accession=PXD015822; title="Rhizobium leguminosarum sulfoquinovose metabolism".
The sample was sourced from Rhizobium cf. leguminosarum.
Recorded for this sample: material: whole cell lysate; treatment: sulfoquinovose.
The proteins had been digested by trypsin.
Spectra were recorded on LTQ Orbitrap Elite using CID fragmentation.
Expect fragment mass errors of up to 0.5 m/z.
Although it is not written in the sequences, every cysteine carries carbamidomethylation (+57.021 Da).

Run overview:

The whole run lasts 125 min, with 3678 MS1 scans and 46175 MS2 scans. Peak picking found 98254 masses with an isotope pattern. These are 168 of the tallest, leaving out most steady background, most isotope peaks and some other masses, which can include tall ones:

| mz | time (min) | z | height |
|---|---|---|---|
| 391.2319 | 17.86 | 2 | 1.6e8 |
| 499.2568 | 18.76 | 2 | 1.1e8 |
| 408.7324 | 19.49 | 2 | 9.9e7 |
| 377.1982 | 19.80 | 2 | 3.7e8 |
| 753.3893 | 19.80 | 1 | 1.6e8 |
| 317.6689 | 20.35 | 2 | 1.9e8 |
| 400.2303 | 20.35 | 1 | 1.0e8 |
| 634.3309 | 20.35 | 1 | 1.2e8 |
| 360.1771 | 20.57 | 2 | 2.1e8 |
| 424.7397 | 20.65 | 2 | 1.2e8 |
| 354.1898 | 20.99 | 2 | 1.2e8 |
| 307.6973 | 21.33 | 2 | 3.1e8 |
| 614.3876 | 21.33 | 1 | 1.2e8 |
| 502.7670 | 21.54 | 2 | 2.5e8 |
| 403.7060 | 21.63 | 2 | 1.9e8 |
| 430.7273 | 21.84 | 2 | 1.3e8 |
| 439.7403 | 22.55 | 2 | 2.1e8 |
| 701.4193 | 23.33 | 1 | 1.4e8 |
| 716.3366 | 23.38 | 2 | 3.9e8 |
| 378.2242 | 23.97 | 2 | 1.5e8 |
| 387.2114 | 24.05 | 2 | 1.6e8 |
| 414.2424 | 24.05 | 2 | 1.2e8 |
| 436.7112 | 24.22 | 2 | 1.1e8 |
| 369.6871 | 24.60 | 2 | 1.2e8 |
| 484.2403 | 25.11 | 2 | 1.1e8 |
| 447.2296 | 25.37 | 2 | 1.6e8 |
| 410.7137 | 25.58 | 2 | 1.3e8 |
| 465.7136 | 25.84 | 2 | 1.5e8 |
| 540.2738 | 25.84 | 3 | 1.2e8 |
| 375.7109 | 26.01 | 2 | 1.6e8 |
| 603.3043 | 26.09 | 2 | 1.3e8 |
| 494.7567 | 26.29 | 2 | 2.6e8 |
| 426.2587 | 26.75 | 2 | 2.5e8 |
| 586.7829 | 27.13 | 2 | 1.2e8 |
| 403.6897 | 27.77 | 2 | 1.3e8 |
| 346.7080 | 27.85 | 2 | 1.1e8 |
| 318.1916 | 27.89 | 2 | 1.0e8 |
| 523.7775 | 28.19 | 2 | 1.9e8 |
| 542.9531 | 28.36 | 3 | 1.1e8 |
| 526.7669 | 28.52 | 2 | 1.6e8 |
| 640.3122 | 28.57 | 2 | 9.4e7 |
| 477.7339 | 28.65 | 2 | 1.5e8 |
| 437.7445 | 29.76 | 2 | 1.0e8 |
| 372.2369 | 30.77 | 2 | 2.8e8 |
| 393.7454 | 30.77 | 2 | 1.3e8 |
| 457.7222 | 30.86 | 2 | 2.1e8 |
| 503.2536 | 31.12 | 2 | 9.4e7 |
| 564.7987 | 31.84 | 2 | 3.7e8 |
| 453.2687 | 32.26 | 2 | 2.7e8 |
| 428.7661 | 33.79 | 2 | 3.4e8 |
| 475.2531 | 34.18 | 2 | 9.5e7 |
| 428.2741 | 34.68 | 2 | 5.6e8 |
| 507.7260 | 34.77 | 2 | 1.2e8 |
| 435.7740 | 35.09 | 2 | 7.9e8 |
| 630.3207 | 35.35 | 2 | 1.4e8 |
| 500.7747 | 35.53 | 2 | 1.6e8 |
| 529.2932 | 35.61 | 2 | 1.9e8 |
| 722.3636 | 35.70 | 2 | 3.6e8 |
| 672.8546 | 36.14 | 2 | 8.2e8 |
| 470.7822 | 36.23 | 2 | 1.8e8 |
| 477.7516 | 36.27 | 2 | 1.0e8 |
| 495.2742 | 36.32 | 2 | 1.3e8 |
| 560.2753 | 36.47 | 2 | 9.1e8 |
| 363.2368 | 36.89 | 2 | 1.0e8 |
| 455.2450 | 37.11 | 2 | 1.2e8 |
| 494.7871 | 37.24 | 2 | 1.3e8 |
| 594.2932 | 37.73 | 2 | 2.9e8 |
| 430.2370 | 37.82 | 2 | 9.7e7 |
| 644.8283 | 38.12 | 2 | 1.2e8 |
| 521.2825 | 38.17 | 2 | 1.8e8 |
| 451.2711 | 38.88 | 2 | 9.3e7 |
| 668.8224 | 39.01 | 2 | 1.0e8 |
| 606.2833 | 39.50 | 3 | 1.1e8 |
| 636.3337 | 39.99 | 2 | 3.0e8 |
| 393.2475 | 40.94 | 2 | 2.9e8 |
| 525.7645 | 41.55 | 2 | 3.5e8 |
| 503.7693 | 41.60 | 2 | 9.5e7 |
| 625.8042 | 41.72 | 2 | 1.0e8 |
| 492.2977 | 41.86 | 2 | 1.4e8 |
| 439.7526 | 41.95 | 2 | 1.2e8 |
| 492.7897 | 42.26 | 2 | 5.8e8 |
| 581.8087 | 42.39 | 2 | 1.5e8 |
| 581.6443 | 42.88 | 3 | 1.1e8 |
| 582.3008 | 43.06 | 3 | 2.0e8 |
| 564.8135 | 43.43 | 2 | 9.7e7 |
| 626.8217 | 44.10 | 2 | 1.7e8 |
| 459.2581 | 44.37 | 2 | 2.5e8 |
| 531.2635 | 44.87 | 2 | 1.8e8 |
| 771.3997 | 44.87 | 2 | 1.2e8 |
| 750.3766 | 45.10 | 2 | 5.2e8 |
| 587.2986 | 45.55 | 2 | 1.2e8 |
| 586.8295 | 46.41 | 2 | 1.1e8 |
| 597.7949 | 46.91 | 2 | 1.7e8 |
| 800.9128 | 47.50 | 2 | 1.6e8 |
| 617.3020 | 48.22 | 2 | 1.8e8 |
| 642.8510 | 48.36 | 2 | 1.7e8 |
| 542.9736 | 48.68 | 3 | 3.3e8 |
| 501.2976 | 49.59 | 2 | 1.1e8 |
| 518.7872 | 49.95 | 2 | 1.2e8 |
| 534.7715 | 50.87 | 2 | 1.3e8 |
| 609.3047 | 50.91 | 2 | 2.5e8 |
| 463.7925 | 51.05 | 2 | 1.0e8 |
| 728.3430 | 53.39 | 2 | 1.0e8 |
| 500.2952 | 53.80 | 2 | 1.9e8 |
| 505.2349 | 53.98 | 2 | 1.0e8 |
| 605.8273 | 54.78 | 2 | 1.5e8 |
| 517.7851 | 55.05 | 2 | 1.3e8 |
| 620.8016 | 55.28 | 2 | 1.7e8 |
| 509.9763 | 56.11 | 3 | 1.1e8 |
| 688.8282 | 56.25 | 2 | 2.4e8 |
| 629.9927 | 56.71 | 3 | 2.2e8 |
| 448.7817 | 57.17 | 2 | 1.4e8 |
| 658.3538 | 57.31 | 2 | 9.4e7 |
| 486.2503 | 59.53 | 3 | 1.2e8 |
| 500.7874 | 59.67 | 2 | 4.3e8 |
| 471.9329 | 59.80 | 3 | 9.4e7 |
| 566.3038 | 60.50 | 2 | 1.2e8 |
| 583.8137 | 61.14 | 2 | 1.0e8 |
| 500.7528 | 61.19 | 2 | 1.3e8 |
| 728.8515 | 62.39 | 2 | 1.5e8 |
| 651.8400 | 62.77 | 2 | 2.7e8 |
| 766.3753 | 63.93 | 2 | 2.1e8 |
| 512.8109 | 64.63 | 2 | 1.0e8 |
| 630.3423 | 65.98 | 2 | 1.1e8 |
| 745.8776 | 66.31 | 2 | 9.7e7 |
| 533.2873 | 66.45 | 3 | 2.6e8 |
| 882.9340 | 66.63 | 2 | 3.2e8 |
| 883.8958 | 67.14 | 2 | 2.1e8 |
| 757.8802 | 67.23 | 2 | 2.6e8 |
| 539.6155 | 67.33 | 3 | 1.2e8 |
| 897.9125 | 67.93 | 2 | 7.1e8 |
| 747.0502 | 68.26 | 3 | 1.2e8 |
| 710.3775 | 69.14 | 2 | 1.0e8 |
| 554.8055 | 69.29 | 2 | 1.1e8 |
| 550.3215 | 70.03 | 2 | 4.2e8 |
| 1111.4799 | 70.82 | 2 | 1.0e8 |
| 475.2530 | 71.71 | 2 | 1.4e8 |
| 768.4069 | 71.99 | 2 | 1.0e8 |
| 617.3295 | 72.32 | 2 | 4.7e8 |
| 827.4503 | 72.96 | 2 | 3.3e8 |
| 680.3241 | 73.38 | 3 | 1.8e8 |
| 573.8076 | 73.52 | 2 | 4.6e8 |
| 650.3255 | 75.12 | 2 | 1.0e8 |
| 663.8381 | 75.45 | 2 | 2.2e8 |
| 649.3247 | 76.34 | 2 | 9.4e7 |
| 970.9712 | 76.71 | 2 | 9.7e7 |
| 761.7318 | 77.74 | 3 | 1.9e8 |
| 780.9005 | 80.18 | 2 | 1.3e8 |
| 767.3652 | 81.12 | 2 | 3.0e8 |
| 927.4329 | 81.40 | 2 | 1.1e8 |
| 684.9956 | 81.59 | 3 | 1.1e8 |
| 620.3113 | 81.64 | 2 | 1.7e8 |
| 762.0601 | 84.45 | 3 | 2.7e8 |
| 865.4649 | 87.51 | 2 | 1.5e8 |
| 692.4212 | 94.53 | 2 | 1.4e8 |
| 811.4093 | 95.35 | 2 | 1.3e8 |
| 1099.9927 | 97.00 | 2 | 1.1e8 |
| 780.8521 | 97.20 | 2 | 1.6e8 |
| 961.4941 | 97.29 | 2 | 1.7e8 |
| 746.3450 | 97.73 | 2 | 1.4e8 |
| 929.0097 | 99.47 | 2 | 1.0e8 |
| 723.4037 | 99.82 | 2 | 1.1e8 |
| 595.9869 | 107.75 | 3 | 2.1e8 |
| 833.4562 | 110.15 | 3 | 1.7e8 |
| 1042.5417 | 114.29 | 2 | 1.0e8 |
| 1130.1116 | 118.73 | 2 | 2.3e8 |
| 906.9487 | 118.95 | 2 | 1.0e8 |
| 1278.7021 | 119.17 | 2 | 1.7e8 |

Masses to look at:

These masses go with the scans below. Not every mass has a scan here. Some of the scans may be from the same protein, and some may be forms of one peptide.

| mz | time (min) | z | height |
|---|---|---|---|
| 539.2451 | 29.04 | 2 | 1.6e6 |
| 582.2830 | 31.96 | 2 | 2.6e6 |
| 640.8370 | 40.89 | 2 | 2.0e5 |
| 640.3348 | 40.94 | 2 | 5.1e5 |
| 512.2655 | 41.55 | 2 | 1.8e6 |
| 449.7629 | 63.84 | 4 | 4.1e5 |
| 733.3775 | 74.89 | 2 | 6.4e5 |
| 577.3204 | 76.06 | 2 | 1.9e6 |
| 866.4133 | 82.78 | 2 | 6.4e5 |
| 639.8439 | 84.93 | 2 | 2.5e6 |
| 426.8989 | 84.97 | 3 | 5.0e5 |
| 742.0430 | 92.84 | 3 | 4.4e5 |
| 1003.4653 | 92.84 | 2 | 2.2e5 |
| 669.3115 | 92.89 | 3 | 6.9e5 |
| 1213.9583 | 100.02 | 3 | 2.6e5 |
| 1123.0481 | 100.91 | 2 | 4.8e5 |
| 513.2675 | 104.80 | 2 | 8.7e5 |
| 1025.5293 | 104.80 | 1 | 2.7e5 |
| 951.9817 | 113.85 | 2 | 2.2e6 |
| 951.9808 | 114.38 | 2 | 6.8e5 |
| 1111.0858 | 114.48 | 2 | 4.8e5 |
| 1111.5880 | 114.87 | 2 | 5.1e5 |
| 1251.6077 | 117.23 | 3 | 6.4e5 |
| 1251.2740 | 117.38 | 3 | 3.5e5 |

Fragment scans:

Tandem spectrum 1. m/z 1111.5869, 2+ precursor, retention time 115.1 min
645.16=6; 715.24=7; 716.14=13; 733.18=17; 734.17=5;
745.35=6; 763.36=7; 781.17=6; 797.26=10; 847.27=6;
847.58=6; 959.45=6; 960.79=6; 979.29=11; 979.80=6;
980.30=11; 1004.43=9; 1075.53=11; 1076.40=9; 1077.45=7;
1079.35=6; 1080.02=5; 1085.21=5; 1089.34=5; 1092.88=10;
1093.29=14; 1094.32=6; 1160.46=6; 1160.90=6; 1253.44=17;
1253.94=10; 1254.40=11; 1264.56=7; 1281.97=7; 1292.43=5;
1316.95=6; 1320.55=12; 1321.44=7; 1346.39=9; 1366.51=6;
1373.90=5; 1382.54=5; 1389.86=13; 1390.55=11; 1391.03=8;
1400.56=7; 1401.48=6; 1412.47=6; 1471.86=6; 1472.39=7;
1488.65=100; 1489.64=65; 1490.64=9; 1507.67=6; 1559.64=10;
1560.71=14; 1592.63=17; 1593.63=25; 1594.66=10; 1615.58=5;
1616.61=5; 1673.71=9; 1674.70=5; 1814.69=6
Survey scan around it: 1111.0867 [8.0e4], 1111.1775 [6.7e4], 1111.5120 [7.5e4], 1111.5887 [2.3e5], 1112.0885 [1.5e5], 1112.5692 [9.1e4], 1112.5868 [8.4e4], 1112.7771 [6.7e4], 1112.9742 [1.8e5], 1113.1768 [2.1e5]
Peaks accounted for:
| m/z | ion |
|---|---|
| 763.36 | y7 |
| 1004.43 | y10 |
| 1075.53 | y11 |
| 1320.55 | y14 |
| 1488.65 | y16 |
| 1673.71 | y18 |
| 733.18 | b7 |
| 1814.69 | b20 |
| 645.16 | b6-NH3 |
| 715.24 | b7-H2O |
| 716.14 | b7-NH3 |
| 1559.64 | b17 or y17 |
| 734.17 | b7 M+1 |
| 1076.40 | y11 M+1 |
| 1321.44 | y14 M+1 |
| 1489.64 | y16 M+1 |
| 1674.70 | y18 M+1 |
Candidate peptides: {"FADLTNAPAGGMAGAITAALFLK with an M+1 precursor": "fairly high"}
Protein: Leucyl aminopeptidase (A4A59_17445, A0A154IIV5, Rhizobium leguminosarum)

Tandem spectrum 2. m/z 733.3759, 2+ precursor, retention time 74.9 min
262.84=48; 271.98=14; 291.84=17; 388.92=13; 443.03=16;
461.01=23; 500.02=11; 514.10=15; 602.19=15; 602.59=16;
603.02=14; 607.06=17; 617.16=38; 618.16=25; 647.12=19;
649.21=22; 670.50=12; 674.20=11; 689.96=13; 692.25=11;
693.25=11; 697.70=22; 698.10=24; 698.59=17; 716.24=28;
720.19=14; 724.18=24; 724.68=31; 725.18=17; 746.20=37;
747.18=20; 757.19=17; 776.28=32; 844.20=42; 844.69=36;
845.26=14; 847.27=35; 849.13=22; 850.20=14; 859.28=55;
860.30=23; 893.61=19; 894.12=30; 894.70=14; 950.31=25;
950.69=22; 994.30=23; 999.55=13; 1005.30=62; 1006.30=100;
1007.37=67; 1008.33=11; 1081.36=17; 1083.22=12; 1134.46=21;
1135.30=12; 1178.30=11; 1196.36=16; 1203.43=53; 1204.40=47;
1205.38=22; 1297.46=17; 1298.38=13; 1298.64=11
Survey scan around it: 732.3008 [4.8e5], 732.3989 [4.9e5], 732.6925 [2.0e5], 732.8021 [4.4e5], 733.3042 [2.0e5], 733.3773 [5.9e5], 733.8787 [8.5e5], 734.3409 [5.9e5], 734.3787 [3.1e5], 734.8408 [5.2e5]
Peaks accounted for:
| m/z | ion |
|---|---|
| 262.84 | y2 |
| 461.01 | y4 |
| 617.16 | y5 |
| 746.20 | y6 |
| 859.28 | y7 |
| 1006.30 | y8 |
| 1134.46 | y9 |
| 1297.46 | y10 |
| 649.21 | y10++ |
| 697.70 | y11++ |
| 607.06 | b5 |
| 720.19 | b6 |
| 849.13 | b7 |
| 1005.30 | b8 |
| 1203.43 | b10 |
| 443.03 | b4-NH3 or y4-H2O |
| 724.18 | parent-H2O++ |
| 747.18 | y6 M+1 |
| 850.20 | b7 M+1 |
| 860.30 | y7 M+1 |
| 1007.37 | y8 M+1 |
| 1135.30 | y9 M+1 |
| 1204.40 | b10 M+1 |
| 1298.38 | y10 M+1 |
Candidate peptides: {"APYQFIERPTPF": "high"}
Protein: Leucyl aminopeptidase (A4A59_17445, A0A154IIV5, Rhizobium leguminosarum)

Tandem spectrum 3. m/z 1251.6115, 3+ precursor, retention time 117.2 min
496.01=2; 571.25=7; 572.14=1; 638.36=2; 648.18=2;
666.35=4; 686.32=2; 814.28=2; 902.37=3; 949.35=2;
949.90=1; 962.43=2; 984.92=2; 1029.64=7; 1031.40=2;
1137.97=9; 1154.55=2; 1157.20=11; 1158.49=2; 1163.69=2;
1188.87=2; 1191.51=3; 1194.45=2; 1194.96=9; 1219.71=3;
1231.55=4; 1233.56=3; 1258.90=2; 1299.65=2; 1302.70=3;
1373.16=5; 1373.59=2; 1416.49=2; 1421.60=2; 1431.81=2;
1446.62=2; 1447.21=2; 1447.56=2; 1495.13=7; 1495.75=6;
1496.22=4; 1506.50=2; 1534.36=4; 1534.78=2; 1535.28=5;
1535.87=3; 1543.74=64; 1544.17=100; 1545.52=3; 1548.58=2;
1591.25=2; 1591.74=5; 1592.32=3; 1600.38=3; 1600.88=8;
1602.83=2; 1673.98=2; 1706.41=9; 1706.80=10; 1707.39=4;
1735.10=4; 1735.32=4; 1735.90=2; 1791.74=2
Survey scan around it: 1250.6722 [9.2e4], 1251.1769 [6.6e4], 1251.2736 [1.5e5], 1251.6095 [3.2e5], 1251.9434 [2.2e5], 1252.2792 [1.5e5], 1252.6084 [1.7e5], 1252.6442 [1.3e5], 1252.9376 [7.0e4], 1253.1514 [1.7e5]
Peaks accounted for:
| m/z | ion |
|---|---|
| 571.25 | y4 |
| 686.32 | y5 |
| 902.37 | y7 |
| 1231.55 | y10 |
| 1302.70 | y11 |
| 949.35 | y16++ |
| 1191.51 | y21++ |
| 1299.65 | y23++ |
| 1373.16 | y24++ |
| 1446.62 | y25++ |
| 1495.13 | y26++ |
| 1544.17 | y27++ |
| 1029.64 | y27+++ |
| 1600.38 | y28++ |
| 1706.80 | y30++ |
| 1137.97 | y30+++ |
| 1735.10 | y31++ |
| 1157.20 | y31+++ |
| 1194.96 | y32+++ |
| 666.35 | b7 |
| 1534.78 | y27-H2O++ |
| 572.14 | y4 M+1 |
Candidate peptides: {"VALGPDLPPFFTDDANLAHDLTEASLETDDPLWR with an M+1 precursor": "low", "VALGPDLPPFFTDDANLAHDLTEASLETDDPIWR with an M+1 precursor": "low"}
Leucine and isoleucine cannot be told apart here.
Protein: Leucyl aminopeptidase (A4A59_17445, A0A154IIV5, Rhizobium leguminosarum)

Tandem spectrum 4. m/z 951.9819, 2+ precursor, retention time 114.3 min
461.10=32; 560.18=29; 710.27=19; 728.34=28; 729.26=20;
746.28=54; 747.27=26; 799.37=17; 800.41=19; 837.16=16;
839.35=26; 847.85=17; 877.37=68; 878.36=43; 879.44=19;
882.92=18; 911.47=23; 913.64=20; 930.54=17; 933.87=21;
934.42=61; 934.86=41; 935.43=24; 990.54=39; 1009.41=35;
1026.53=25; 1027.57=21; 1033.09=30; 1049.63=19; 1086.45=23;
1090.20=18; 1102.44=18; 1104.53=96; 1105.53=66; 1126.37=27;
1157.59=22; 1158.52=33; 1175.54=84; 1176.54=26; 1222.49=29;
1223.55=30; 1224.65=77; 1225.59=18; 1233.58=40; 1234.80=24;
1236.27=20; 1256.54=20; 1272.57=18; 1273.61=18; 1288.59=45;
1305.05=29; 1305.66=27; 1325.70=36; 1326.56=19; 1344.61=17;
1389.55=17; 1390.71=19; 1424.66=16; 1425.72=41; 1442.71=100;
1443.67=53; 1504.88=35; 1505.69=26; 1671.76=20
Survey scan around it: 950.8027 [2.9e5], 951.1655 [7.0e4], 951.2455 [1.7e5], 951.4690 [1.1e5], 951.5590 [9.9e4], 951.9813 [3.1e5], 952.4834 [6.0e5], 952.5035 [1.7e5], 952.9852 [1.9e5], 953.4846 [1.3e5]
Peaks accounted for:
| m/z | ion |
|---|---|
| 461.10 | y4 |
| 560.18 | y5 |
| 746.28 | y7 |
| 877.37 | y8 |
| 990.54 | y9 |
| 1104.53 | y10 |
| 1175.54 | y11 |
| 1288.59 | y12 |
| 1389.55 | y13 |
| 1504.88 | y14 |
| 728.34 | b7 |
| 799.37 | b8 |
| 1026.53 | b10 |
| 1157.59 | b11 |
| 1272.57 | b12 |
| 1442.71 | b14 |
| 1671.76 | b16 |
| 1086.45 | y10-H2O |
| 1158.52 | y11-NH3 |
| 710.27 | b7-H2O |
| 1424.66 | b14-H2O |
| 747.27 | y7 M+1 |
| 878.36 | y8 M+1 |
| 1105.53 | y10 M+1 |
| 1176.54 | y11 M+1 |
| 1390.71 | y13 M+1 |
| 1443.67 | b14 M+1 |
| 1505.69 | y14 M+1 |
Candidate peptides: {"GELVDTLANLMDAVQTGR": "high"}
Protein: GTP-binding protein (HLI17_23840, A0A7Y2W7D7, Rhizobium laguerreae)

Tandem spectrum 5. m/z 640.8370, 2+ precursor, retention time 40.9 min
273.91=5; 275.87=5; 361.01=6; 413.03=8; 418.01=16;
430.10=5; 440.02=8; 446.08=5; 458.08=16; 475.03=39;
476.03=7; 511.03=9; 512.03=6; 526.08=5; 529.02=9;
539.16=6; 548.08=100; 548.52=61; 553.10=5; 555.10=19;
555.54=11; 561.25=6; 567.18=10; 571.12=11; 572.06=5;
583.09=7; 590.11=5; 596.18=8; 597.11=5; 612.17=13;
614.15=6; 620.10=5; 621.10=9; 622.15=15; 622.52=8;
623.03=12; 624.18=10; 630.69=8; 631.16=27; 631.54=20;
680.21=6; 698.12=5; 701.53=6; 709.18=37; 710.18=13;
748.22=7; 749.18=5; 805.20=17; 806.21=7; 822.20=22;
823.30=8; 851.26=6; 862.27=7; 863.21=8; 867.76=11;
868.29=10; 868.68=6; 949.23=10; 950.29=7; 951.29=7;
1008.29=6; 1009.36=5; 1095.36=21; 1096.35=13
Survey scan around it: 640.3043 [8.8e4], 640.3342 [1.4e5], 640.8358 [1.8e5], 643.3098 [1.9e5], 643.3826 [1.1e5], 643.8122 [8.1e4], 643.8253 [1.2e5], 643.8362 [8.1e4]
Peaks accounted for:
| m/z | ion |
|---|---|
| 273.91 | y2 |
| 361.01 | y3 |
| 418.01 | y4 |
| 475.03 | y5 |
| 709.18 | y7 |
| 822.20 | y8 |
| 1008.29 | y10 |
| 1095.36 | y11 |
| 548.08 | y11++ |
| 458.08 | b5 |
| 571.12 | b6 |
| 805.20 | b8 |
| 862.27 | b9 |
| 620.10 | y6-H2O |
| 621.10 | y6-NH3 |
| 440.02 | b5-H2O |
| 553.10 | b6-H2O |
| 430.10 | a5 |
| 614.15 | a7 |
| 631.16 | parent-H2O++ |
| 572.06 | b6 M+1 |
| 710.18 | y7 M+1 |
| 806.21 | b8 M+1 |
| 823.30 | y8 M+1 |
| 1096.35 | y11 M+1 |
Candidate peptides: {"AISGELAYGGSVR with an M+1 precursor": "high"}
Protein: Hemin import ATP-binding protein HmuV (hmuV, Q9AE30, Rhizobium leguminosarum)

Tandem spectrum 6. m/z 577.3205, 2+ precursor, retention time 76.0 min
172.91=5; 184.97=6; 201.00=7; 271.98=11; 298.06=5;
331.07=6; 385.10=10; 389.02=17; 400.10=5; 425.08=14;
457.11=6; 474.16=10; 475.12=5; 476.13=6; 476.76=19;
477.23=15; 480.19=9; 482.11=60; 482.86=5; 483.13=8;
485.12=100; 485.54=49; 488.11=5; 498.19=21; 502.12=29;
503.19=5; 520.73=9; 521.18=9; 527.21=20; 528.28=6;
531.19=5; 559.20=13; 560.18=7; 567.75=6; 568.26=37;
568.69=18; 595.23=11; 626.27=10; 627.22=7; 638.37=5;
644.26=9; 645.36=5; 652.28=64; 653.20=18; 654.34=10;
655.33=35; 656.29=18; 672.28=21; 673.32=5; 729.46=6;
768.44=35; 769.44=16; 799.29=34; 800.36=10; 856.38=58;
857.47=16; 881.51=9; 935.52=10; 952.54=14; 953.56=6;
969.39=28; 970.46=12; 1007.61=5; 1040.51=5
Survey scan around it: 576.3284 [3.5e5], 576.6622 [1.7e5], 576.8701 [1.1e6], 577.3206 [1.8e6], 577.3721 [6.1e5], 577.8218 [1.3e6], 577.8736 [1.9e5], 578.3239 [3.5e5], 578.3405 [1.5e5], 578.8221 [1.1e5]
Peaks accounted for:
| m/z | ion |
|---|---|
| 425.08 | y3 |
| 482.11 | y4 |
| 595.23 | y5 |
| 652.28 | y6 |
| 799.29 | y7 |
| 400.10 | y7++ |
| 856.38 | y8 |
| 969.39 | y9 |
| 485.12 | y9++ |
| 1040.51 | y10 |
| 521.18 | y10++ |
| 184.97 | b2 |
| 298.06 | b3 |
| 502.12 | b5 |
| 559.20 | b6 |
| 672.28 | b7 |
| 729.46 | b8 |
| 476.13 | y9-H2O++ |
| 474.16 | a5 |
| 531.19 | a6 |
| 644.26 | a7 |
| 568.26 | parent-H2O++ |
| 503.19 | b5 M+1 |
| 653.20 | y6 M+1 |
| 673.32 | b7 M+1 |
| 800.36 | y7 M+1 |
| 857.47 | y8 M+1 |
| 970.46 | y9 M+1 |
Candidate peptides: {"LALGFGLGSYR": "high"}
Protein: Leucyl aminopeptidase (A4A59_17445, A0A154IIV5, Rhizobium leguminosarum)

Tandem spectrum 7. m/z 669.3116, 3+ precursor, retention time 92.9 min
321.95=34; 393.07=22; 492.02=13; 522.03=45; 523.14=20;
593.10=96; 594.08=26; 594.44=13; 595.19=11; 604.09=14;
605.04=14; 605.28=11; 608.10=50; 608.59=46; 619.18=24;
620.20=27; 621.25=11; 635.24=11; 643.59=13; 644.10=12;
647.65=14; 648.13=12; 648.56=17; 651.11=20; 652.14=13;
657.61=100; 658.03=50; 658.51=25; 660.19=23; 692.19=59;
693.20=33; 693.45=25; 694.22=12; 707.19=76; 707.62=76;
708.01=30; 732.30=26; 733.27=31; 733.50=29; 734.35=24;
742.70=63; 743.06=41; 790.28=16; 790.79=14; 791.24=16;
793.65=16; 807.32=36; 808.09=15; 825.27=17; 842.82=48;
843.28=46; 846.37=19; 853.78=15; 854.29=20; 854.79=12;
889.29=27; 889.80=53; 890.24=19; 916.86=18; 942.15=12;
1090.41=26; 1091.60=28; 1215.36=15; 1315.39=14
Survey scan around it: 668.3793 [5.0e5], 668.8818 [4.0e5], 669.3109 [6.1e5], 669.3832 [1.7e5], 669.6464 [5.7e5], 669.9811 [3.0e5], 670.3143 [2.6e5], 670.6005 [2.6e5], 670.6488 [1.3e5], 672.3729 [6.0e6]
Peaks accounted for:
| m/z | ion |
|---|---|
| 321.95 | y2 |
| 393.07 | y3 |
| 522.03 | y4 |
| 593.10 | y5 |
| 692.19 | y6 |
| 791.24 | y7 |
| 825.27 | y15++ |
| 853.78 | y16++ |
| 889.80 | y17++ |
| 644.10 | b7 |
| 1215.36 | b12 |
| 608.10 | b12++ |
| 657.61 | b13++ |
| 707.19 | b14++ |
| 742.70 | b15++ |
| 807.32 | b16++ |
| 842.82 | b17++ |
| 648.56 | b13-H2O++ |
| 523.14 | y4 M+1 |
| 594.08 | y5 M+1 |
| 693.20 | y6 M+1 |
Candidate peptides: {"DLAGDGDHYAAEVVAEAFR": "high"}
Protein: Transcriptional regulator (A4A59_30655, A0A154IBE3, Rhizobium leguminosarum)

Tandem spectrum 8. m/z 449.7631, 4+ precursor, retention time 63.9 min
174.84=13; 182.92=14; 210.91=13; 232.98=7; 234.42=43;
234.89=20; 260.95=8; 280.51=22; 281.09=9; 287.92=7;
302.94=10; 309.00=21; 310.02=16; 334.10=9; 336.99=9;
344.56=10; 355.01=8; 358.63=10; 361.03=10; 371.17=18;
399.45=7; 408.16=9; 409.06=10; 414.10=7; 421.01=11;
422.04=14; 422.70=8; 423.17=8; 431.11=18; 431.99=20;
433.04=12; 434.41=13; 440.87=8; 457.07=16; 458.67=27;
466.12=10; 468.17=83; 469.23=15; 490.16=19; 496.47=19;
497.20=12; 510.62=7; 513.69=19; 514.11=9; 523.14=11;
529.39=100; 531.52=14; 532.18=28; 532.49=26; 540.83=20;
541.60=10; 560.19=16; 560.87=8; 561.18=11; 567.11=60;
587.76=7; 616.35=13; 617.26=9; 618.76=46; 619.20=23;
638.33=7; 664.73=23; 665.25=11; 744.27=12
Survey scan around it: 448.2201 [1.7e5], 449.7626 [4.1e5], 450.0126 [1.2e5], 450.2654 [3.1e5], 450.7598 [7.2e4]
Peaks accounted for:
| m/z | ion |
|---|---|
| 174.84 | y1 |
| 371.17 | y3 |
| 468.17 | y4 |
| 234.42 | y4++ |
| 540.83 | y9++ |
| 618.76 | y11++ |
| 529.39 | y14+++ |
| 567.11 | y15+++ |
| 210.91 | b2 |
| 560.19 | b5 |
| 358.63 | b7++ |
| 422.70 | b8++ |
| 466.12 | b9++ |
| 664.73 | b12++ |
| 469.23 | y4 M+1 |
Candidate peptides: {"PLVLHGVQSIFHPPVR": "high"}
Protein: GTP-binding protein (HLI17_23840, A0A7Y2W7D7, Rhizobium laguerreae)

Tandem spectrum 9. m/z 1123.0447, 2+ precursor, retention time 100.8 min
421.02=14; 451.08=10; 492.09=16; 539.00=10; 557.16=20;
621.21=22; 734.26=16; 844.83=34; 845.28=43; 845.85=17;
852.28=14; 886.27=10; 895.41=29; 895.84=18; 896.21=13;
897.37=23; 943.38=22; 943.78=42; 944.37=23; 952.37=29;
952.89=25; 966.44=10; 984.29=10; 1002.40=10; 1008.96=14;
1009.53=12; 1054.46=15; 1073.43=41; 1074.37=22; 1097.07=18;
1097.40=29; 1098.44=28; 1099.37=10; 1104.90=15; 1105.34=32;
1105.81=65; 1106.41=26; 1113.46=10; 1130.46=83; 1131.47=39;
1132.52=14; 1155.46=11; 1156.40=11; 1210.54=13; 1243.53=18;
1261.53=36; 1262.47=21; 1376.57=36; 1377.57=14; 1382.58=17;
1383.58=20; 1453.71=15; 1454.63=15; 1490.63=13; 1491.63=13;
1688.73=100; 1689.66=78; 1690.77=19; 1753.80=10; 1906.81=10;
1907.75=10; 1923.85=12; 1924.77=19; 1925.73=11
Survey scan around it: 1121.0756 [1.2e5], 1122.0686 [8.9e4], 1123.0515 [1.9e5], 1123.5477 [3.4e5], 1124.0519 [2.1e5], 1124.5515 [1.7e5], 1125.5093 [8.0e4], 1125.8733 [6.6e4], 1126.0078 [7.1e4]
Peaks accounted for:
| m/z | ion |
|---|---|
| 421.02 | y3 |
| 492.09 | y4 |
| 621.21 | y5 |
| 734.26 | y6 |
| 1073.43 | y9 |
| 1130.46 | y10 |
| 1261.53 | y11 |
| 1376.57 | y12 |
| 1490.63 | y13 |
| 1688.73 | y15 |
| 845.28 | y15++ |
| 895.41 | y16++ |
| 952.37 | y17++ |
| 1008.96 | y18++ |
| 557.16 | b5 |
| 984.29 | b9 |
| 1383.58 | b13 |
| 1753.80 | b16 |
| 1923.85 | b18 |
| 1113.46 | y10-NH3 |
| 1243.53 | y11-H2O |
| 943.38 | y17-H2O++ |
| 852.28 | b8-NH3 |
| 966.44 | b9-H2O |
| 1097.40 | b10-H2O |
| 1155.46 | b11-NH3 |
| 1906.81 | b18-NH3 |
| 1074.37 | y9 M+1 |
| 1131.47 | y10 M+1 |
| 1262.47 | y11 M+1 |
| 1377.57 | y12 M+1 |
| 1491.63 | y13 M+1 |
| 1689.66 | y15 M+1 |
| 1907.75 | b18-NH3 M+1 |
Candidate peptides: {"DLINTPTNDMGPNQLEAVFR": "high"}
Protein: Leucyl aminopeptidase (A4A59_17445, A0A154IIV5, Rhizobium leguminosarum)

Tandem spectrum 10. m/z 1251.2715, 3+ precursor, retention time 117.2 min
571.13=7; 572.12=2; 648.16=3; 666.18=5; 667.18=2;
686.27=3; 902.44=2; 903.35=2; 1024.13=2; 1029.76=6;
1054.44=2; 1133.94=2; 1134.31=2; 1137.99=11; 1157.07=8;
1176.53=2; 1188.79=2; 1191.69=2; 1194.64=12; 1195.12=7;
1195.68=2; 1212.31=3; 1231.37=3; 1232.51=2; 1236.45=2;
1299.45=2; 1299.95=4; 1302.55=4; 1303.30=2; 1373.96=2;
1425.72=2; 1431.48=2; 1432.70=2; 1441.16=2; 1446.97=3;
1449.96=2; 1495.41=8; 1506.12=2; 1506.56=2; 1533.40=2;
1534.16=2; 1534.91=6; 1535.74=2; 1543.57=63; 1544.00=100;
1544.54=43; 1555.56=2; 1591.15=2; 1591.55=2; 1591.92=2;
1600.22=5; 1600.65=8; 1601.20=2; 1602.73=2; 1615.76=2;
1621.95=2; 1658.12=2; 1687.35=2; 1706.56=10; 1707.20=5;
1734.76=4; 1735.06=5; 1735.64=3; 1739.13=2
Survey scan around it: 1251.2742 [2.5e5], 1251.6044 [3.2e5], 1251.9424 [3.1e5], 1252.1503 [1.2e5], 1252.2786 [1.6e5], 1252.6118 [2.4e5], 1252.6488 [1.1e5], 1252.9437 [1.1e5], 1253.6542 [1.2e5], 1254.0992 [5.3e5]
Peaks accounted for:
| m/z | ion |
|---|---|
| 571.13 | y4 |
| 686.27 | y5 |
| 902.44 | y7 |
| 1231.37 | y10 |
| 1302.55 | y11 |
| 1191.69 | y21++ |
| 1544.00 | y27++ |
| 1600.22 | y28++ |
| 1706.56 | y30++ |
| 1137.99 | y30+++ |
| 1734.76 | y31++ |
| 1157.07 | y31+++ |
| 1194.64 | y32+++ |
| 666.18 | b7 |
| 1425.72 | b27++ |
| 648.16 | b7-H2O |
| 572.12 | y4 M+1 |
| 667.18 | b7 M+1 |
| 1232.51 | y10 M+1 |
Candidate peptides: {"VALGPDLPPFFTDDANLAHDLTEASLETDDPLWR": "low", "VALGPDLPPFFTDDANLAHDLTEASLETDDPIWR": "low"}
Leucine and isoleucine cannot be told apart here.
Protein: Leucyl aminopeptidase (A4A59_17445, A0A154IIV5, Rhizobium leguminosarum)

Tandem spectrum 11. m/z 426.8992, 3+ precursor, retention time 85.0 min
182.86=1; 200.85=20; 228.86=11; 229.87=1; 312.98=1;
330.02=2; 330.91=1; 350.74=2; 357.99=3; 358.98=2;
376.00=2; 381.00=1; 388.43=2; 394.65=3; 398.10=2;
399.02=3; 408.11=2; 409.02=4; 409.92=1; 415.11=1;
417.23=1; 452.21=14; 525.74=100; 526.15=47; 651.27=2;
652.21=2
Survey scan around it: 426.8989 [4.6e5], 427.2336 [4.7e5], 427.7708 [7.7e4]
Peaks accounted for:
| m/z | ion |
|---|---|
| 200.85 | y3++ |
| 394.65 | y7++ |
| 452.21 | y8++ |
| 525.74 | y9++ |
| 228.86 | b2 or y4++ |
Candidate peptides: {"DLFDAFLGKPR": "high"}
Protein: GTP-binding protein (HLI17_23840, A0A7Y2W7D7, Rhizobium laguerreae)

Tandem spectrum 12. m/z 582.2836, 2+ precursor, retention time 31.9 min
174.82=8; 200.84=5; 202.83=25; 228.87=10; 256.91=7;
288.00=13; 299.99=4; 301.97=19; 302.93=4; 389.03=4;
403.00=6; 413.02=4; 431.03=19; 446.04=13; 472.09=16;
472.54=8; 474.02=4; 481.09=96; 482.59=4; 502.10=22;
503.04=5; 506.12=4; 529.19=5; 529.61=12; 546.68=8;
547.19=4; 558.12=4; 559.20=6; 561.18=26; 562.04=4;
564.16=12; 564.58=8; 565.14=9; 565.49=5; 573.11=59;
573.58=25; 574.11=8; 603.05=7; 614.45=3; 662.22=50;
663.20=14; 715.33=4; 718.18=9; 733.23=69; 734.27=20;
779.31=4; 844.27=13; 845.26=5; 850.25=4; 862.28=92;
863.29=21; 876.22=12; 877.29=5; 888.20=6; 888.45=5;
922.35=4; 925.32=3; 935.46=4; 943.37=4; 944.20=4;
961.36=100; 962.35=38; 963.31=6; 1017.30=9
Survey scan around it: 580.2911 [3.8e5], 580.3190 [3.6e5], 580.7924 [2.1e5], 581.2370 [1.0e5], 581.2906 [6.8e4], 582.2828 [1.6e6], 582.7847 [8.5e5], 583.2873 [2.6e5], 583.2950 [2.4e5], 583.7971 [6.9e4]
Peaks accounted for:
| m/z | ion |
|---|---|
| 389.03 | y3 |
| 446.04 | y4 |
| 561.18 | y5 |
| 662.22 | y6 |
| 733.23 | y7 |
| 862.28 | y8 |
| 961.36 | y9 |
| 481.09 | y9++ |
| 546.68 | y10++ |
| 202.83 | b2 |
| 301.97 | b3 |
| 431.03 | b4 |
| 502.10 | b5 |
| 603.05 | b6 |
| 718.18 | b7 |
| 888.20 | b9 |
| 1017.30 | b10 |
| 844.27 | y8-H2O |
| 943.37 | y9-H2O |
| 472.09 | y9-H2O++ |
| 413.02 | b4-H2O |
| 174.82 | a2 |
| 403.00 | a4 |
| 573.11 | parent-H2O++ |
| 503.04 | b5 M+1 |
| 562.04 | y5 M+1 |
| 663.20 | y6 M+1 |
| 734.27 | y7 M+1 |
| 863.29 | y8 M+1 |
| 962.35 | y9 M+1 |
Candidate peptides: {"AMVEATDGLEK": "high"}
Protein: GTP-binding protein (HLI17_23840, A0A7Y2W7D7, Rhizobium laguerreae)

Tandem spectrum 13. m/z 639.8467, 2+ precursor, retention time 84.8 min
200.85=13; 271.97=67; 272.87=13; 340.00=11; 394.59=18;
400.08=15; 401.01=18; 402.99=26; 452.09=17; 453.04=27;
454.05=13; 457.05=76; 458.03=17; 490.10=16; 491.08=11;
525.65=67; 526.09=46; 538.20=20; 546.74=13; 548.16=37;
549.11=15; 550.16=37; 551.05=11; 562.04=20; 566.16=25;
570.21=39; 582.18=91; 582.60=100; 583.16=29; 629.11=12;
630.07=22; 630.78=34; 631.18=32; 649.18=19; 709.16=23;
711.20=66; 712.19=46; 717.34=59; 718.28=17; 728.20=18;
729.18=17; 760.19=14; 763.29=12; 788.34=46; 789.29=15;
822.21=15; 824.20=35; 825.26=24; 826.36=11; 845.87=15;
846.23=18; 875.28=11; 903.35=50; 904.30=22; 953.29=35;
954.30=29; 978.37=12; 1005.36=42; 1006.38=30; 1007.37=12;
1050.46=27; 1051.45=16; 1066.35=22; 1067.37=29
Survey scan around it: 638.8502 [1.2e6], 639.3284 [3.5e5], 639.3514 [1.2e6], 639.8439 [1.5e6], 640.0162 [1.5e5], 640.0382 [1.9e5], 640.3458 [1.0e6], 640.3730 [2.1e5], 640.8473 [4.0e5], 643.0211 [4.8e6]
Same neutral mass as scan 11, in a different charge state and at about the same time. Recurring here: that scan's y7++, y8++ and y9++.
Peaks accounted for:
| m/z | ion |
|---|---|
| 271.97 | y2 |
| 400.08 | y3 |
| 457.05 | y4 |
| 570.21 | y5 |
| 717.34 | y6 |
| 788.34 | y7 |
| 394.59 | y7++ |
| 903.35 | y8 |
| 452.09 | y8++ |
| 1050.46 | y9 |
| 525.65 | y9++ |
| 582.18 | y10++ |
| 491.08 | b4 |
| 562.04 | b5 |
| 709.16 | b6 |
| 822.21 | b7 |
| 630.78 | parent-H2O++ |
| 458.03 | y4 M+1 |
| 718.28 | y6 M+1 |
| 789.29 | y7 M+1 |
| 904.30 | y8 M+1 |
| 1051.45 | y9 M+1 |
Candidate peptides: {"DLFDAFLGKPR": "high"}
Protein: GTP-binding protein (HLI17_23840, A0A7Y2W7D7, Rhizobium laguerreae)

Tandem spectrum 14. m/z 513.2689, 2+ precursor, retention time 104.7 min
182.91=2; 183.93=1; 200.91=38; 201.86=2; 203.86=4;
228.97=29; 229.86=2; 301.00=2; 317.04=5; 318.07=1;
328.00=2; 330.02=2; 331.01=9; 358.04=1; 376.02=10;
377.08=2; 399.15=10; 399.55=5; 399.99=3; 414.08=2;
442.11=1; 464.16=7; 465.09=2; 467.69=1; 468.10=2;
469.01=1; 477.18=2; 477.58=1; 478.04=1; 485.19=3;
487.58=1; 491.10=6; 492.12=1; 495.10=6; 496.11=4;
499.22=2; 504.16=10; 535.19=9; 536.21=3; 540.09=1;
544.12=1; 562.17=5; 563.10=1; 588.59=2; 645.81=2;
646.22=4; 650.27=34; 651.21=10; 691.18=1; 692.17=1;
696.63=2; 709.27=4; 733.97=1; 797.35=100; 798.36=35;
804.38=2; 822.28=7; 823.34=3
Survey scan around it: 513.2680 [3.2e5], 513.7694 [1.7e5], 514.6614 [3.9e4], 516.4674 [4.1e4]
Compared with scan 13, this peptide measures about 253.16 Da lighter. Recurring here: scan 13's b4, b5, b6 and b7. Moved by the same mass: that scan's y5 to 317.04 (y3 here), y6 to 464.16 (y4 here), y7 to 535.19 (y5 here), y8 to 650.27 (y6 here), y9 to 797.35 (y7 here).
Peaks accounted for:
| m/z | ion |
|---|---|
| 317.04 | y3 |
| 464.16 | y4 |
| 535.19 | y5 |
| 650.27 | y6 |
| 797.35 | y7 |
| 399.15 | y7++ |
| 228.97 | b2 |
| 376.02 | b3 |
| 491.10 | b4 |
| 562.17 | b5 |
| 709.27 | b6 |
| 822.28 | b7 |
| 200.91 | a2 |
| 504.16 | parent-H2O++ |
| 377.08 | b3 M+1 |
| 465.09 | y4 M+1 |
| 492.12 | b4 M+1 |
| 536.21 | y5 M+1 |
| 563.10 | b5 M+1 |
| 651.21 | y6 M+1 |
| 798.36 | y7 M+1 |
| 823.34 | b7 M+1 |
Candidate peptides: {"DLFDAFLGK": "high"}
Protein: GTP-binding protein (HLI17_23840, A0A7Y2W7D7, Rhizobium laguerreae)

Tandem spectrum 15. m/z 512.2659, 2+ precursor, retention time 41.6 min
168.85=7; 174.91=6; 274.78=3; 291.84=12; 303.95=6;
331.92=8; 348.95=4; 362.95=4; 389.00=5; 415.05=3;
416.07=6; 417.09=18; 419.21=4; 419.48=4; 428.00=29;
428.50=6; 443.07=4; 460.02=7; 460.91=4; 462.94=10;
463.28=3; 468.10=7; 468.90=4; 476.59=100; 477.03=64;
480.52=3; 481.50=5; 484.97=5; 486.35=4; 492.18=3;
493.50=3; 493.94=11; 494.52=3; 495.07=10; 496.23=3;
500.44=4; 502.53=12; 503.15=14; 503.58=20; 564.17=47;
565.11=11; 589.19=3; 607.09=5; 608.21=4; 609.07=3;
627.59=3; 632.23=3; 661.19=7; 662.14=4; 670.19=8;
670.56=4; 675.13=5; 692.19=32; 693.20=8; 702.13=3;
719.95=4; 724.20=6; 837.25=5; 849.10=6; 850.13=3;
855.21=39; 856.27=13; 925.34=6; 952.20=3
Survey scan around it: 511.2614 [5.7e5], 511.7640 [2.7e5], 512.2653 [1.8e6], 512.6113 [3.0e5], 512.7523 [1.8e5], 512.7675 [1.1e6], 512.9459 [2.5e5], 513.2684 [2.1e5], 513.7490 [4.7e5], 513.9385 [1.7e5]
Relative to scan 2, this peptide measures about 442.22 Da lighter. The peaks in common include scan 2's b5. Moved by the same mass: that scan's y5 to 174.91 (y1 here), y7 to 417.09 (y3 here), y8 to 564.17 (y4 here), y9 to 692.19 (y5 here), y10 to 855.21 (y6 here).
Peaks accounted for:
| m/z | ion |
|---|---|
| 174.91 | y1 |
| 417.09 | y3 |
| 564.17 | y4 |
| 692.19 | y5 |
| 855.21 | y6 |
| 428.00 | y6++ |
| 476.59 | y7++ |
| 168.85 | b2 |
| 331.92 | b3 |
| 460.02 | b4 |
| 607.09 | b5 |
| 675.13 | y5-NH3 |
| 837.25 | y6-H2O |
| 443.07 | b4-NH3 |
| 589.19 | b5-H2O |
| 702.13 | b6-H2O |
| 503.15 | parent-H2O++ |
| 565.11 | y4 M+1 |
| 693.20 | y5 M+1 |
| 856.27 | y6 M+1 |
Candidate peptides: {"APYQFIER": "high"}
Protein: Leucyl aminopeptidase (A4A59_17445, A0A154IIV5, Rhizobium leguminosarum)

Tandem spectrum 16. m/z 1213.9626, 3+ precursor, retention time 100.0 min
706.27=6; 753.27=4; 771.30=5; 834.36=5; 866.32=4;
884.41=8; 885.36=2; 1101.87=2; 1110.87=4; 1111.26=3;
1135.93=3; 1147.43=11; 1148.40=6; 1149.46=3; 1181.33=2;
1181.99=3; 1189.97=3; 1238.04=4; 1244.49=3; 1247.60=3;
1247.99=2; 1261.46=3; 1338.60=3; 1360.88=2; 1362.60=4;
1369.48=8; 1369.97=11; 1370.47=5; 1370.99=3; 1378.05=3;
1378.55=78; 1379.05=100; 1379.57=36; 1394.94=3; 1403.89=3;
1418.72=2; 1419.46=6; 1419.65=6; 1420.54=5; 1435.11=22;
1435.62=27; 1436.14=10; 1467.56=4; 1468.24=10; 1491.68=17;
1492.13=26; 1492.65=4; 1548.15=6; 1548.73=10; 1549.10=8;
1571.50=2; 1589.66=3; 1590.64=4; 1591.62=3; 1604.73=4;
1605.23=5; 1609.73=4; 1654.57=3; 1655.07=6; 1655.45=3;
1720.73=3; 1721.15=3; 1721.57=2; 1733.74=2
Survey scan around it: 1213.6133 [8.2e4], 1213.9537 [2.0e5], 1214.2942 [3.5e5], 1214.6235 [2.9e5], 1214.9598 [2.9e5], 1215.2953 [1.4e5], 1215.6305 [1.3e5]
Peaks accounted for:
| m/z | ion |
|---|---|
| 706.27 | y6 |
| 834.36 | y7 |
| 1147.43 | y10 |
| 1261.46 | y11 |
| 1362.60 | y12 |
| 1419.65 | y13 |
| 1379.05 | y27++ |
| 1435.62 | y28++ |
| 1492.13 | y29++ |
| 1548.73 | y30++ |
| 1604.73 | y31++ |
| 771.30 | b8 |
| 884.41 | b9 |
| 1468.24 | b30++ |
| 753.27 | b8-H2O |
| 1369.97 | y27-H2O++ or y27-NH3++ |
| 885.36 | b9 M+1 |
| 1148.40 | y10 M+1 |
| 1420.54 | y13 M+1 |
Candidate peptides: {"AESGSLLLIPTAEGHLGGALYGLGTNPSEQPYITGR": "fairly high"}
Protein: Leucyl aminopeptidase (A4A59_17445, A0A154IIV5, Rhizobium leguminosarum)

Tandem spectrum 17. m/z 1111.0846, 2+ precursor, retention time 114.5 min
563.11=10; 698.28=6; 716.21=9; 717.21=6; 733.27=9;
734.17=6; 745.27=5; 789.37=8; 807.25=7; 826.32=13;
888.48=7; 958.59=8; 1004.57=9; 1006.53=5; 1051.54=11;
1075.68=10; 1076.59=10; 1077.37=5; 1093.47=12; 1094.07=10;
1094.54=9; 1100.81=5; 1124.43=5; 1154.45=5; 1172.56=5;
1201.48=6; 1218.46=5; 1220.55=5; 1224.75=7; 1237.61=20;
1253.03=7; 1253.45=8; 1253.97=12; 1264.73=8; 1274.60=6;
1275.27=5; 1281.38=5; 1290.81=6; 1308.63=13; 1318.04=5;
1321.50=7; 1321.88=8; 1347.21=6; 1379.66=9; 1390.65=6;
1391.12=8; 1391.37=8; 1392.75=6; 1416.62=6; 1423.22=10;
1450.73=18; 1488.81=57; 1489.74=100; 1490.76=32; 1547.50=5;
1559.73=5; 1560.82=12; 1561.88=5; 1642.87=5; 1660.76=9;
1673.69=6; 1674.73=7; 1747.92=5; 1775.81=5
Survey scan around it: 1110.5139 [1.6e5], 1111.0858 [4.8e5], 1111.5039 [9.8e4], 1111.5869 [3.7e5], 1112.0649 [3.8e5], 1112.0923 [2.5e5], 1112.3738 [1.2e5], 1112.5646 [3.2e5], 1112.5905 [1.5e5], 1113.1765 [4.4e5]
Peaks accounted for:
| m/z | ion |
|---|---|
| 1004.57 | y10 |
| 1075.68 | y11 |
| 1488.81 | y16 |
| 733.27 | b7 |
| 958.59 | b10 |
| 1274.60 | b14 |
| 716.21 | b7-NH3 |
Candidate peptides: {"FADLTNAPAGGMAGAITAALFLK": "fairly high"}
Protein: Leucyl aminopeptidase (A4A59_17445, A0A154IIV5, Rhizobium leguminosarum)

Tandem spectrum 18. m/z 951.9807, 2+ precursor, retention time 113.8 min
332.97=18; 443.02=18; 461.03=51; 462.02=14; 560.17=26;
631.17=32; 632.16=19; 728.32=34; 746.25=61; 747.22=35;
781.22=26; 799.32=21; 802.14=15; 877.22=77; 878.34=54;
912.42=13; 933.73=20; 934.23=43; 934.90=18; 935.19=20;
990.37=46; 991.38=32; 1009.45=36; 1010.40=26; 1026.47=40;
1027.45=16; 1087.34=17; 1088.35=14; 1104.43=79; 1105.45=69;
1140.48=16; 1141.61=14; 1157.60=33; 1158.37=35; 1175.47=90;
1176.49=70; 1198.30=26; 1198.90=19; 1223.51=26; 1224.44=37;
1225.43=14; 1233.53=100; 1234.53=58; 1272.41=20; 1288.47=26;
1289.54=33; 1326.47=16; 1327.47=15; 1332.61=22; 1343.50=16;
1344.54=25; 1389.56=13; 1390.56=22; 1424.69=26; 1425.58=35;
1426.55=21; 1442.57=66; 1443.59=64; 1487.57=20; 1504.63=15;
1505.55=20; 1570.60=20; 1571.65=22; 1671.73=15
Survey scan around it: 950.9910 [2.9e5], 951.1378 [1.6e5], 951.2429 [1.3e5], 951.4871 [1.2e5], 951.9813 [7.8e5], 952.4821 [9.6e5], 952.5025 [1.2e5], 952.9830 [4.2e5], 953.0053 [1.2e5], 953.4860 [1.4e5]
The same precursor as scan 4. Shared peaks include scan 4's y7, y8, y9, y10, y11, y12, y13 and y14.
Peaks accounted for:
| m/z | ion |
|---|---|
| 332.97 | y3 |
| 461.03 | y4 |
| 560.17 | y5 |
| 631.17 | y6 |
| 746.25 | y7 |
| 877.22 | y8 |
| 990.37 | y9 |
| 1104.43 | y10 |
| 1175.47 | y11 |
| 1288.47 | y12 |
| 1389.56 | y13 |
| 1504.63 | y14 |
| 728.32 | b7 |
| 799.32 | b8 |
| 1026.47 | b10 |
| 1157.60 | b11 |
| 1272.41 | b12 |
| 1343.50 | b13 |
| 1442.57 | b14 |
| 1570.60 | b15 |
| 1671.73 | b16 |
| 443.02 | y4-H2O |
| 1087.34 | y10-NH3 |
| 1487.57 | y14-NH3 |
| 781.22 | b8-H2O |
| 1009.45 | b10-NH3 |
| 1140.48 | b11-NH3 |
| 1326.47 | b13-NH3 |
| 1425.58 | b14-NH3 |
| 462.02 | y4 M+1 |
| 747.22 | y7 M+1 |
| 878.34 | y8 M+1 |
| 991.38 | y9 M+1 |
| 1010.40 | b10-NH3 M+1 |
| 1027.45 | b10 M+1 |
| 1088.35 | y10-NH3 M+1 |
| 1105.45 | y10 M+1 |
| 1141.61 | b11-NH3 M+1 |
| 1176.49 | y11 M+1 |
| 1327.47 | b13-NH3 M+1 |
| 1426.55 | b14-NH3 M+1 |
| 1443.59 | b14 M+1 |
| 1571.65 | b15 M+1 |
Candidate peptides: {"GELVDTLANLMDAVQTGR": "high"}
Protein: GTP-binding protein (HLI17_23840, A0A7Y2W7D7, Rhizobium laguerreae)

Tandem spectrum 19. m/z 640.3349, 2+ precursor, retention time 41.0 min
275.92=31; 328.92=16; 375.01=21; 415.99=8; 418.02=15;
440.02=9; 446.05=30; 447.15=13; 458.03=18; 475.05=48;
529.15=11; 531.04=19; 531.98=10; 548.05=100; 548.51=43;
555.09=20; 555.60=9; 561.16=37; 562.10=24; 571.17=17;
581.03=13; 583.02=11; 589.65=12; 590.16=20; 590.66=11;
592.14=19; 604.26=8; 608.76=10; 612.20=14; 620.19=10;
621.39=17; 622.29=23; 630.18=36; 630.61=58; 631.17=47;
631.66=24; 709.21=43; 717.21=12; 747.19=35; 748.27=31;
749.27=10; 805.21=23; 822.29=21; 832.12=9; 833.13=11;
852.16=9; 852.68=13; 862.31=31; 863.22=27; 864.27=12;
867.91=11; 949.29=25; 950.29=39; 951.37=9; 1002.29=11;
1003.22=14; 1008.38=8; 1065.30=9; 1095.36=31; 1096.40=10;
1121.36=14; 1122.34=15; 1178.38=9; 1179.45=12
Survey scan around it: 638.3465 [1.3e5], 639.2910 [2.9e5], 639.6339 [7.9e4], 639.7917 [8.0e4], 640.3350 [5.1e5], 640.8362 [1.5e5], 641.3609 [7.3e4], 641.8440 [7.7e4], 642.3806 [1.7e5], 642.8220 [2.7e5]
Peaks accounted for:
| m/z | ion |
|---|---|
| 418.02 | y4 |
| 475.05 | y5 |
| 709.21 | y7 |
| 822.29 | y8 |
| 951.37 | y9 |
| 1008.38 | y10 |
| 1095.36 | y11 |
| 548.05 | y11++ |
| 328.92 | b4 |
| 458.03 | b5 |
| 571.17 | b6 |
| 805.21 | b8 |
| 862.31 | b9 |
| 620.19 | y6-H2O |
| 440.02 | b5-H2O |
| 631.17 | parent-H2O++ |
| 1096.40 | y11 M+1 |
Candidate peptides: {"AISGELAYGGSVR": "high"}
Protein: Hemin import ATP-binding protein HmuV (hmuV, Q9AE30, Rhizobium leguminosarum)

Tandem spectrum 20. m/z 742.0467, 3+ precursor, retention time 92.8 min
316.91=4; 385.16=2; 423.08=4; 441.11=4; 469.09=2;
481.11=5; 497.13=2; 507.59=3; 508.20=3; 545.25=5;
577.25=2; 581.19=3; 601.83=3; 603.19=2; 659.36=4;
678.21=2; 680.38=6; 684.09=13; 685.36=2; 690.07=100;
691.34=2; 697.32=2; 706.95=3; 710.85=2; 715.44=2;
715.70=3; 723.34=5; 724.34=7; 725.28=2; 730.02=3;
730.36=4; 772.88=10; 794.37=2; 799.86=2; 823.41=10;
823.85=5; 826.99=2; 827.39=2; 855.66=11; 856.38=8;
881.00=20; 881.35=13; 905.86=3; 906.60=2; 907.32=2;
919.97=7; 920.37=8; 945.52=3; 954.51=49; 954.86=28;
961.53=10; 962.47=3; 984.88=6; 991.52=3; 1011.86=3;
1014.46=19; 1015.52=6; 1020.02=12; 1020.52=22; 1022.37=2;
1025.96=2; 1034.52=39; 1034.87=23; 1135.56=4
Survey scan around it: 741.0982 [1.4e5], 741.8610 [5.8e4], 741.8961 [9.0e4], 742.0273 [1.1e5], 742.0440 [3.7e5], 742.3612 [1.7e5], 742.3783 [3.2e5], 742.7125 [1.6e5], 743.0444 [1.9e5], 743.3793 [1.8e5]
Peaks accounted for:
| m/z | ion |
|---|---|
| 961.53 | y9 |
| 601.83 | y11++ |
| 659.36 | y12++ |
| 772.88 | y15++ |
| 823.41 | y16++ |
| 881.00 | y17++ |
| 954.51 | y18++ |
| 1034.52 | y19++ |
| 690.07 | y19+++ |
| 680.38 | b6 |
| 794.37 | b8 |
| 907.32 | b9 |
| 1022.37 | b10 |
| 1135.56 | b11 |
| 962.47 | y9 M+1 |
Candidate peptides: {"GVCFDTGGLDIKPAASMLLMK": "high"}
Protein: Leucyl aminopeptidase (A4A59_17445, A0A154IIV5, Rhizobium leguminosarum)

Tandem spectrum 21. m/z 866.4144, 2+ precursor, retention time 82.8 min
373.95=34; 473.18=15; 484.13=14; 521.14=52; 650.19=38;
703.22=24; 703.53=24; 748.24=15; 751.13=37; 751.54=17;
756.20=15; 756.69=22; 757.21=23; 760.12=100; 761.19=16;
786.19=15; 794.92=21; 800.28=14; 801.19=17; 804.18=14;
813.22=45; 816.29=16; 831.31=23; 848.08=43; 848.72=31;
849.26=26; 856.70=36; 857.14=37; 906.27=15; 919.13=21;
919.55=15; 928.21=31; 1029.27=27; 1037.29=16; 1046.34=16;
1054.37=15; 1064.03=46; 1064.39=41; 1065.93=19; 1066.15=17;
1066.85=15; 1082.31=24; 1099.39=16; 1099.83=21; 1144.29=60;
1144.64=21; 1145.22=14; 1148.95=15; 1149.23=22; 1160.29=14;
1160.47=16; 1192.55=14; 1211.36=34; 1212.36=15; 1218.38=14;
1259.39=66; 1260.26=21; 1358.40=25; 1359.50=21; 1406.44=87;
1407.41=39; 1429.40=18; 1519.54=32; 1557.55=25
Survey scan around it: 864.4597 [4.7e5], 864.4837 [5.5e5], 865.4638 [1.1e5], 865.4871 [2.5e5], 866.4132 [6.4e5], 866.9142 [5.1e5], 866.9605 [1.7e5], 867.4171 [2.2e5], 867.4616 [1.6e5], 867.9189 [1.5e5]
Peaks accounted for:
| m/z | ion |
|---|---|
| 373.95 | y3 |
| 521.14 | y4 |
| 650.19 | y5 |
| 813.22 | y6 |
| 928.21 | y7 |
| 1029.27 | y8 |
| 1144.29 | y9 |
| 1259.39 | y10 |
| 1406.44 | y11 |
| 703.53 | y11++ |
| 473.18 | b4 |
| 703.22 | b6 |
| 804.18 | b7 |
| 919.13 | b8 |
| 1082.31 | b9 |
| 1211.36 | b10 |
| 1358.40 | b11 |
| 1429.40 | b12 |
| 1557.55 | b13 |
| 786.19 | b7-H2O |
| 1064.39 | b9-H2O |
| 1054.37 | a9 |
| 857.14 | parent-H2O++ |
| 1212.36 | b10 M+1 |
| 1260.26 | y10 M+1 |
| 1359.50 | b11 M+1 |
| 1407.41 | y11 M+1 |
Candidate peptides: {"IIVFDDTDYEFAQR": "high"}
Protein: 7-carboxy-7-deazaguanine synthase (queE, A0A154I8S9, Rhizobium leguminosarum)

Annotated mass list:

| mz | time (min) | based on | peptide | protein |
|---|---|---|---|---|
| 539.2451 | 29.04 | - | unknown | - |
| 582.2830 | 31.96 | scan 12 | AMVEATDGLEK | GTP-binding protein (A0A7Y2W7D7) |
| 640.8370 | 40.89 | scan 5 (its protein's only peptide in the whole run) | AISGELAYGGSVR with an M+1 precursor | hmuV (rests on one peptide) |
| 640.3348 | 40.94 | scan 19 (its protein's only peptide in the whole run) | AISGELAYGGSVR | hmuV (rests on one peptide) |
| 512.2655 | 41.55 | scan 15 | APYQFIER | Leucyl aminopeptidase (A0A154IIV5) |
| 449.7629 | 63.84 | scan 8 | PLVLHGVQSIFHPPVR | GTP-binding protein (A0A7Y2W7D7) |
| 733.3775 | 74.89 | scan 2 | APYQFIERPTPF | Leucyl aminopeptidase (A0A154IIV5) |
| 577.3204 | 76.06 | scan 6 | LALGFGLGSYR | Leucyl aminopeptidase (A0A154IIV5) |
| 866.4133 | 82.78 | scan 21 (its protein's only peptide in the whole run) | IIVFDDTDYEFAQR | queE (rests on one peptide) |
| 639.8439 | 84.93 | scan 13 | DLFDAFLGKPR | GTP-binding protein (A0A7Y2W7D7) |
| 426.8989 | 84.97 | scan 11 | DLFDAFLGKPR | GTP-binding protein (A0A7Y2W7D7) |
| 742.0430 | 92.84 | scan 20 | GVCFDTGGLDIKPAASMLLMK | Leucyl aminopeptidase (A0A154IIV5) |
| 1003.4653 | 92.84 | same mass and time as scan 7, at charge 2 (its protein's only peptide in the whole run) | DLAGDGDHYAAEVVAEAFR | Transcriptional regulator (A0A154IBE3) (rests on one peptide) |
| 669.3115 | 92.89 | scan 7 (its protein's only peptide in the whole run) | DLAGDGDHYAAEVVAEAFR | Transcriptional regulator (A0A154IBE3) (rests on one peptide) |
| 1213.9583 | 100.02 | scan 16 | AESGSLLLIPTAEGHLGGALYGLGTNPSEQPYITGR | Leucyl aminopeptidase (A0A154IIV5) |
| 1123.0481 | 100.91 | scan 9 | DLINTPTNDMGPNQLEAVFR | Leucyl aminopeptidase (A0A154IIV5) |
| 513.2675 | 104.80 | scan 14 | DLFDAFLGK | GTP-binding protein (A0A7Y2W7D7) |
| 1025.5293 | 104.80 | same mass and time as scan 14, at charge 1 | DLFDAFLGK | GTP-binding protein (A0A7Y2W7D7) |
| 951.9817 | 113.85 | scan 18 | GELVDTLANLMDAVQTGR | GTP-binding protein (A0A7Y2W7D7) |
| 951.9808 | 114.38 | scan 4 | GELVDTLANLMDAVQTGR | GTP-binding protein (A0A7Y2W7D7) |
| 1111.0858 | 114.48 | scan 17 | FADLTNAPAGGMAGAITAALFLK | Leucyl aminopeptidase (A0A154IIV5) |
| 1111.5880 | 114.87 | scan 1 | FADLTNAPAGGMAGAITAALFLK with an M+1 precursor | Leucyl aminopeptidase (A0A154IIV5) |
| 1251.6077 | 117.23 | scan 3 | VALGPDLPPFFTDDANLAHDLTEASLETDDPLWR with an M+1 precursor (I or L uncertain) | Leucyl aminopeptidase (A0A154IIV5) |
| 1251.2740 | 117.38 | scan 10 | VALGPDLPPFFTDDANLAHDLTEASLETDDPLWR (I or L uncertain) | Leucyl aminopeptidase (A0A154IIV5) |

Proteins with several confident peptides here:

- Scans 1, 2, 3, 6, 9, 10, 15, 16, 17 and 20: 8 peptides of Leucyl aminopeptidase (A4A59_17445, A0A154IIV5, Rhizobium leguminosarum). These scans cover residues 2-13, 51-86, 108-118, 155-174, 232-252, 347-380 and 395-417 of its 463 residues.
- Scans 4, 8, 11, 12, 13, 14 and 18: 5 peptides of GTP-binding protein (HLI17_23840, A0A7Y2W7D7, Rhizobium laguerreae). These scans cover residues 75-92, 166-176, 306-321 and 348-358 of its 379 residues.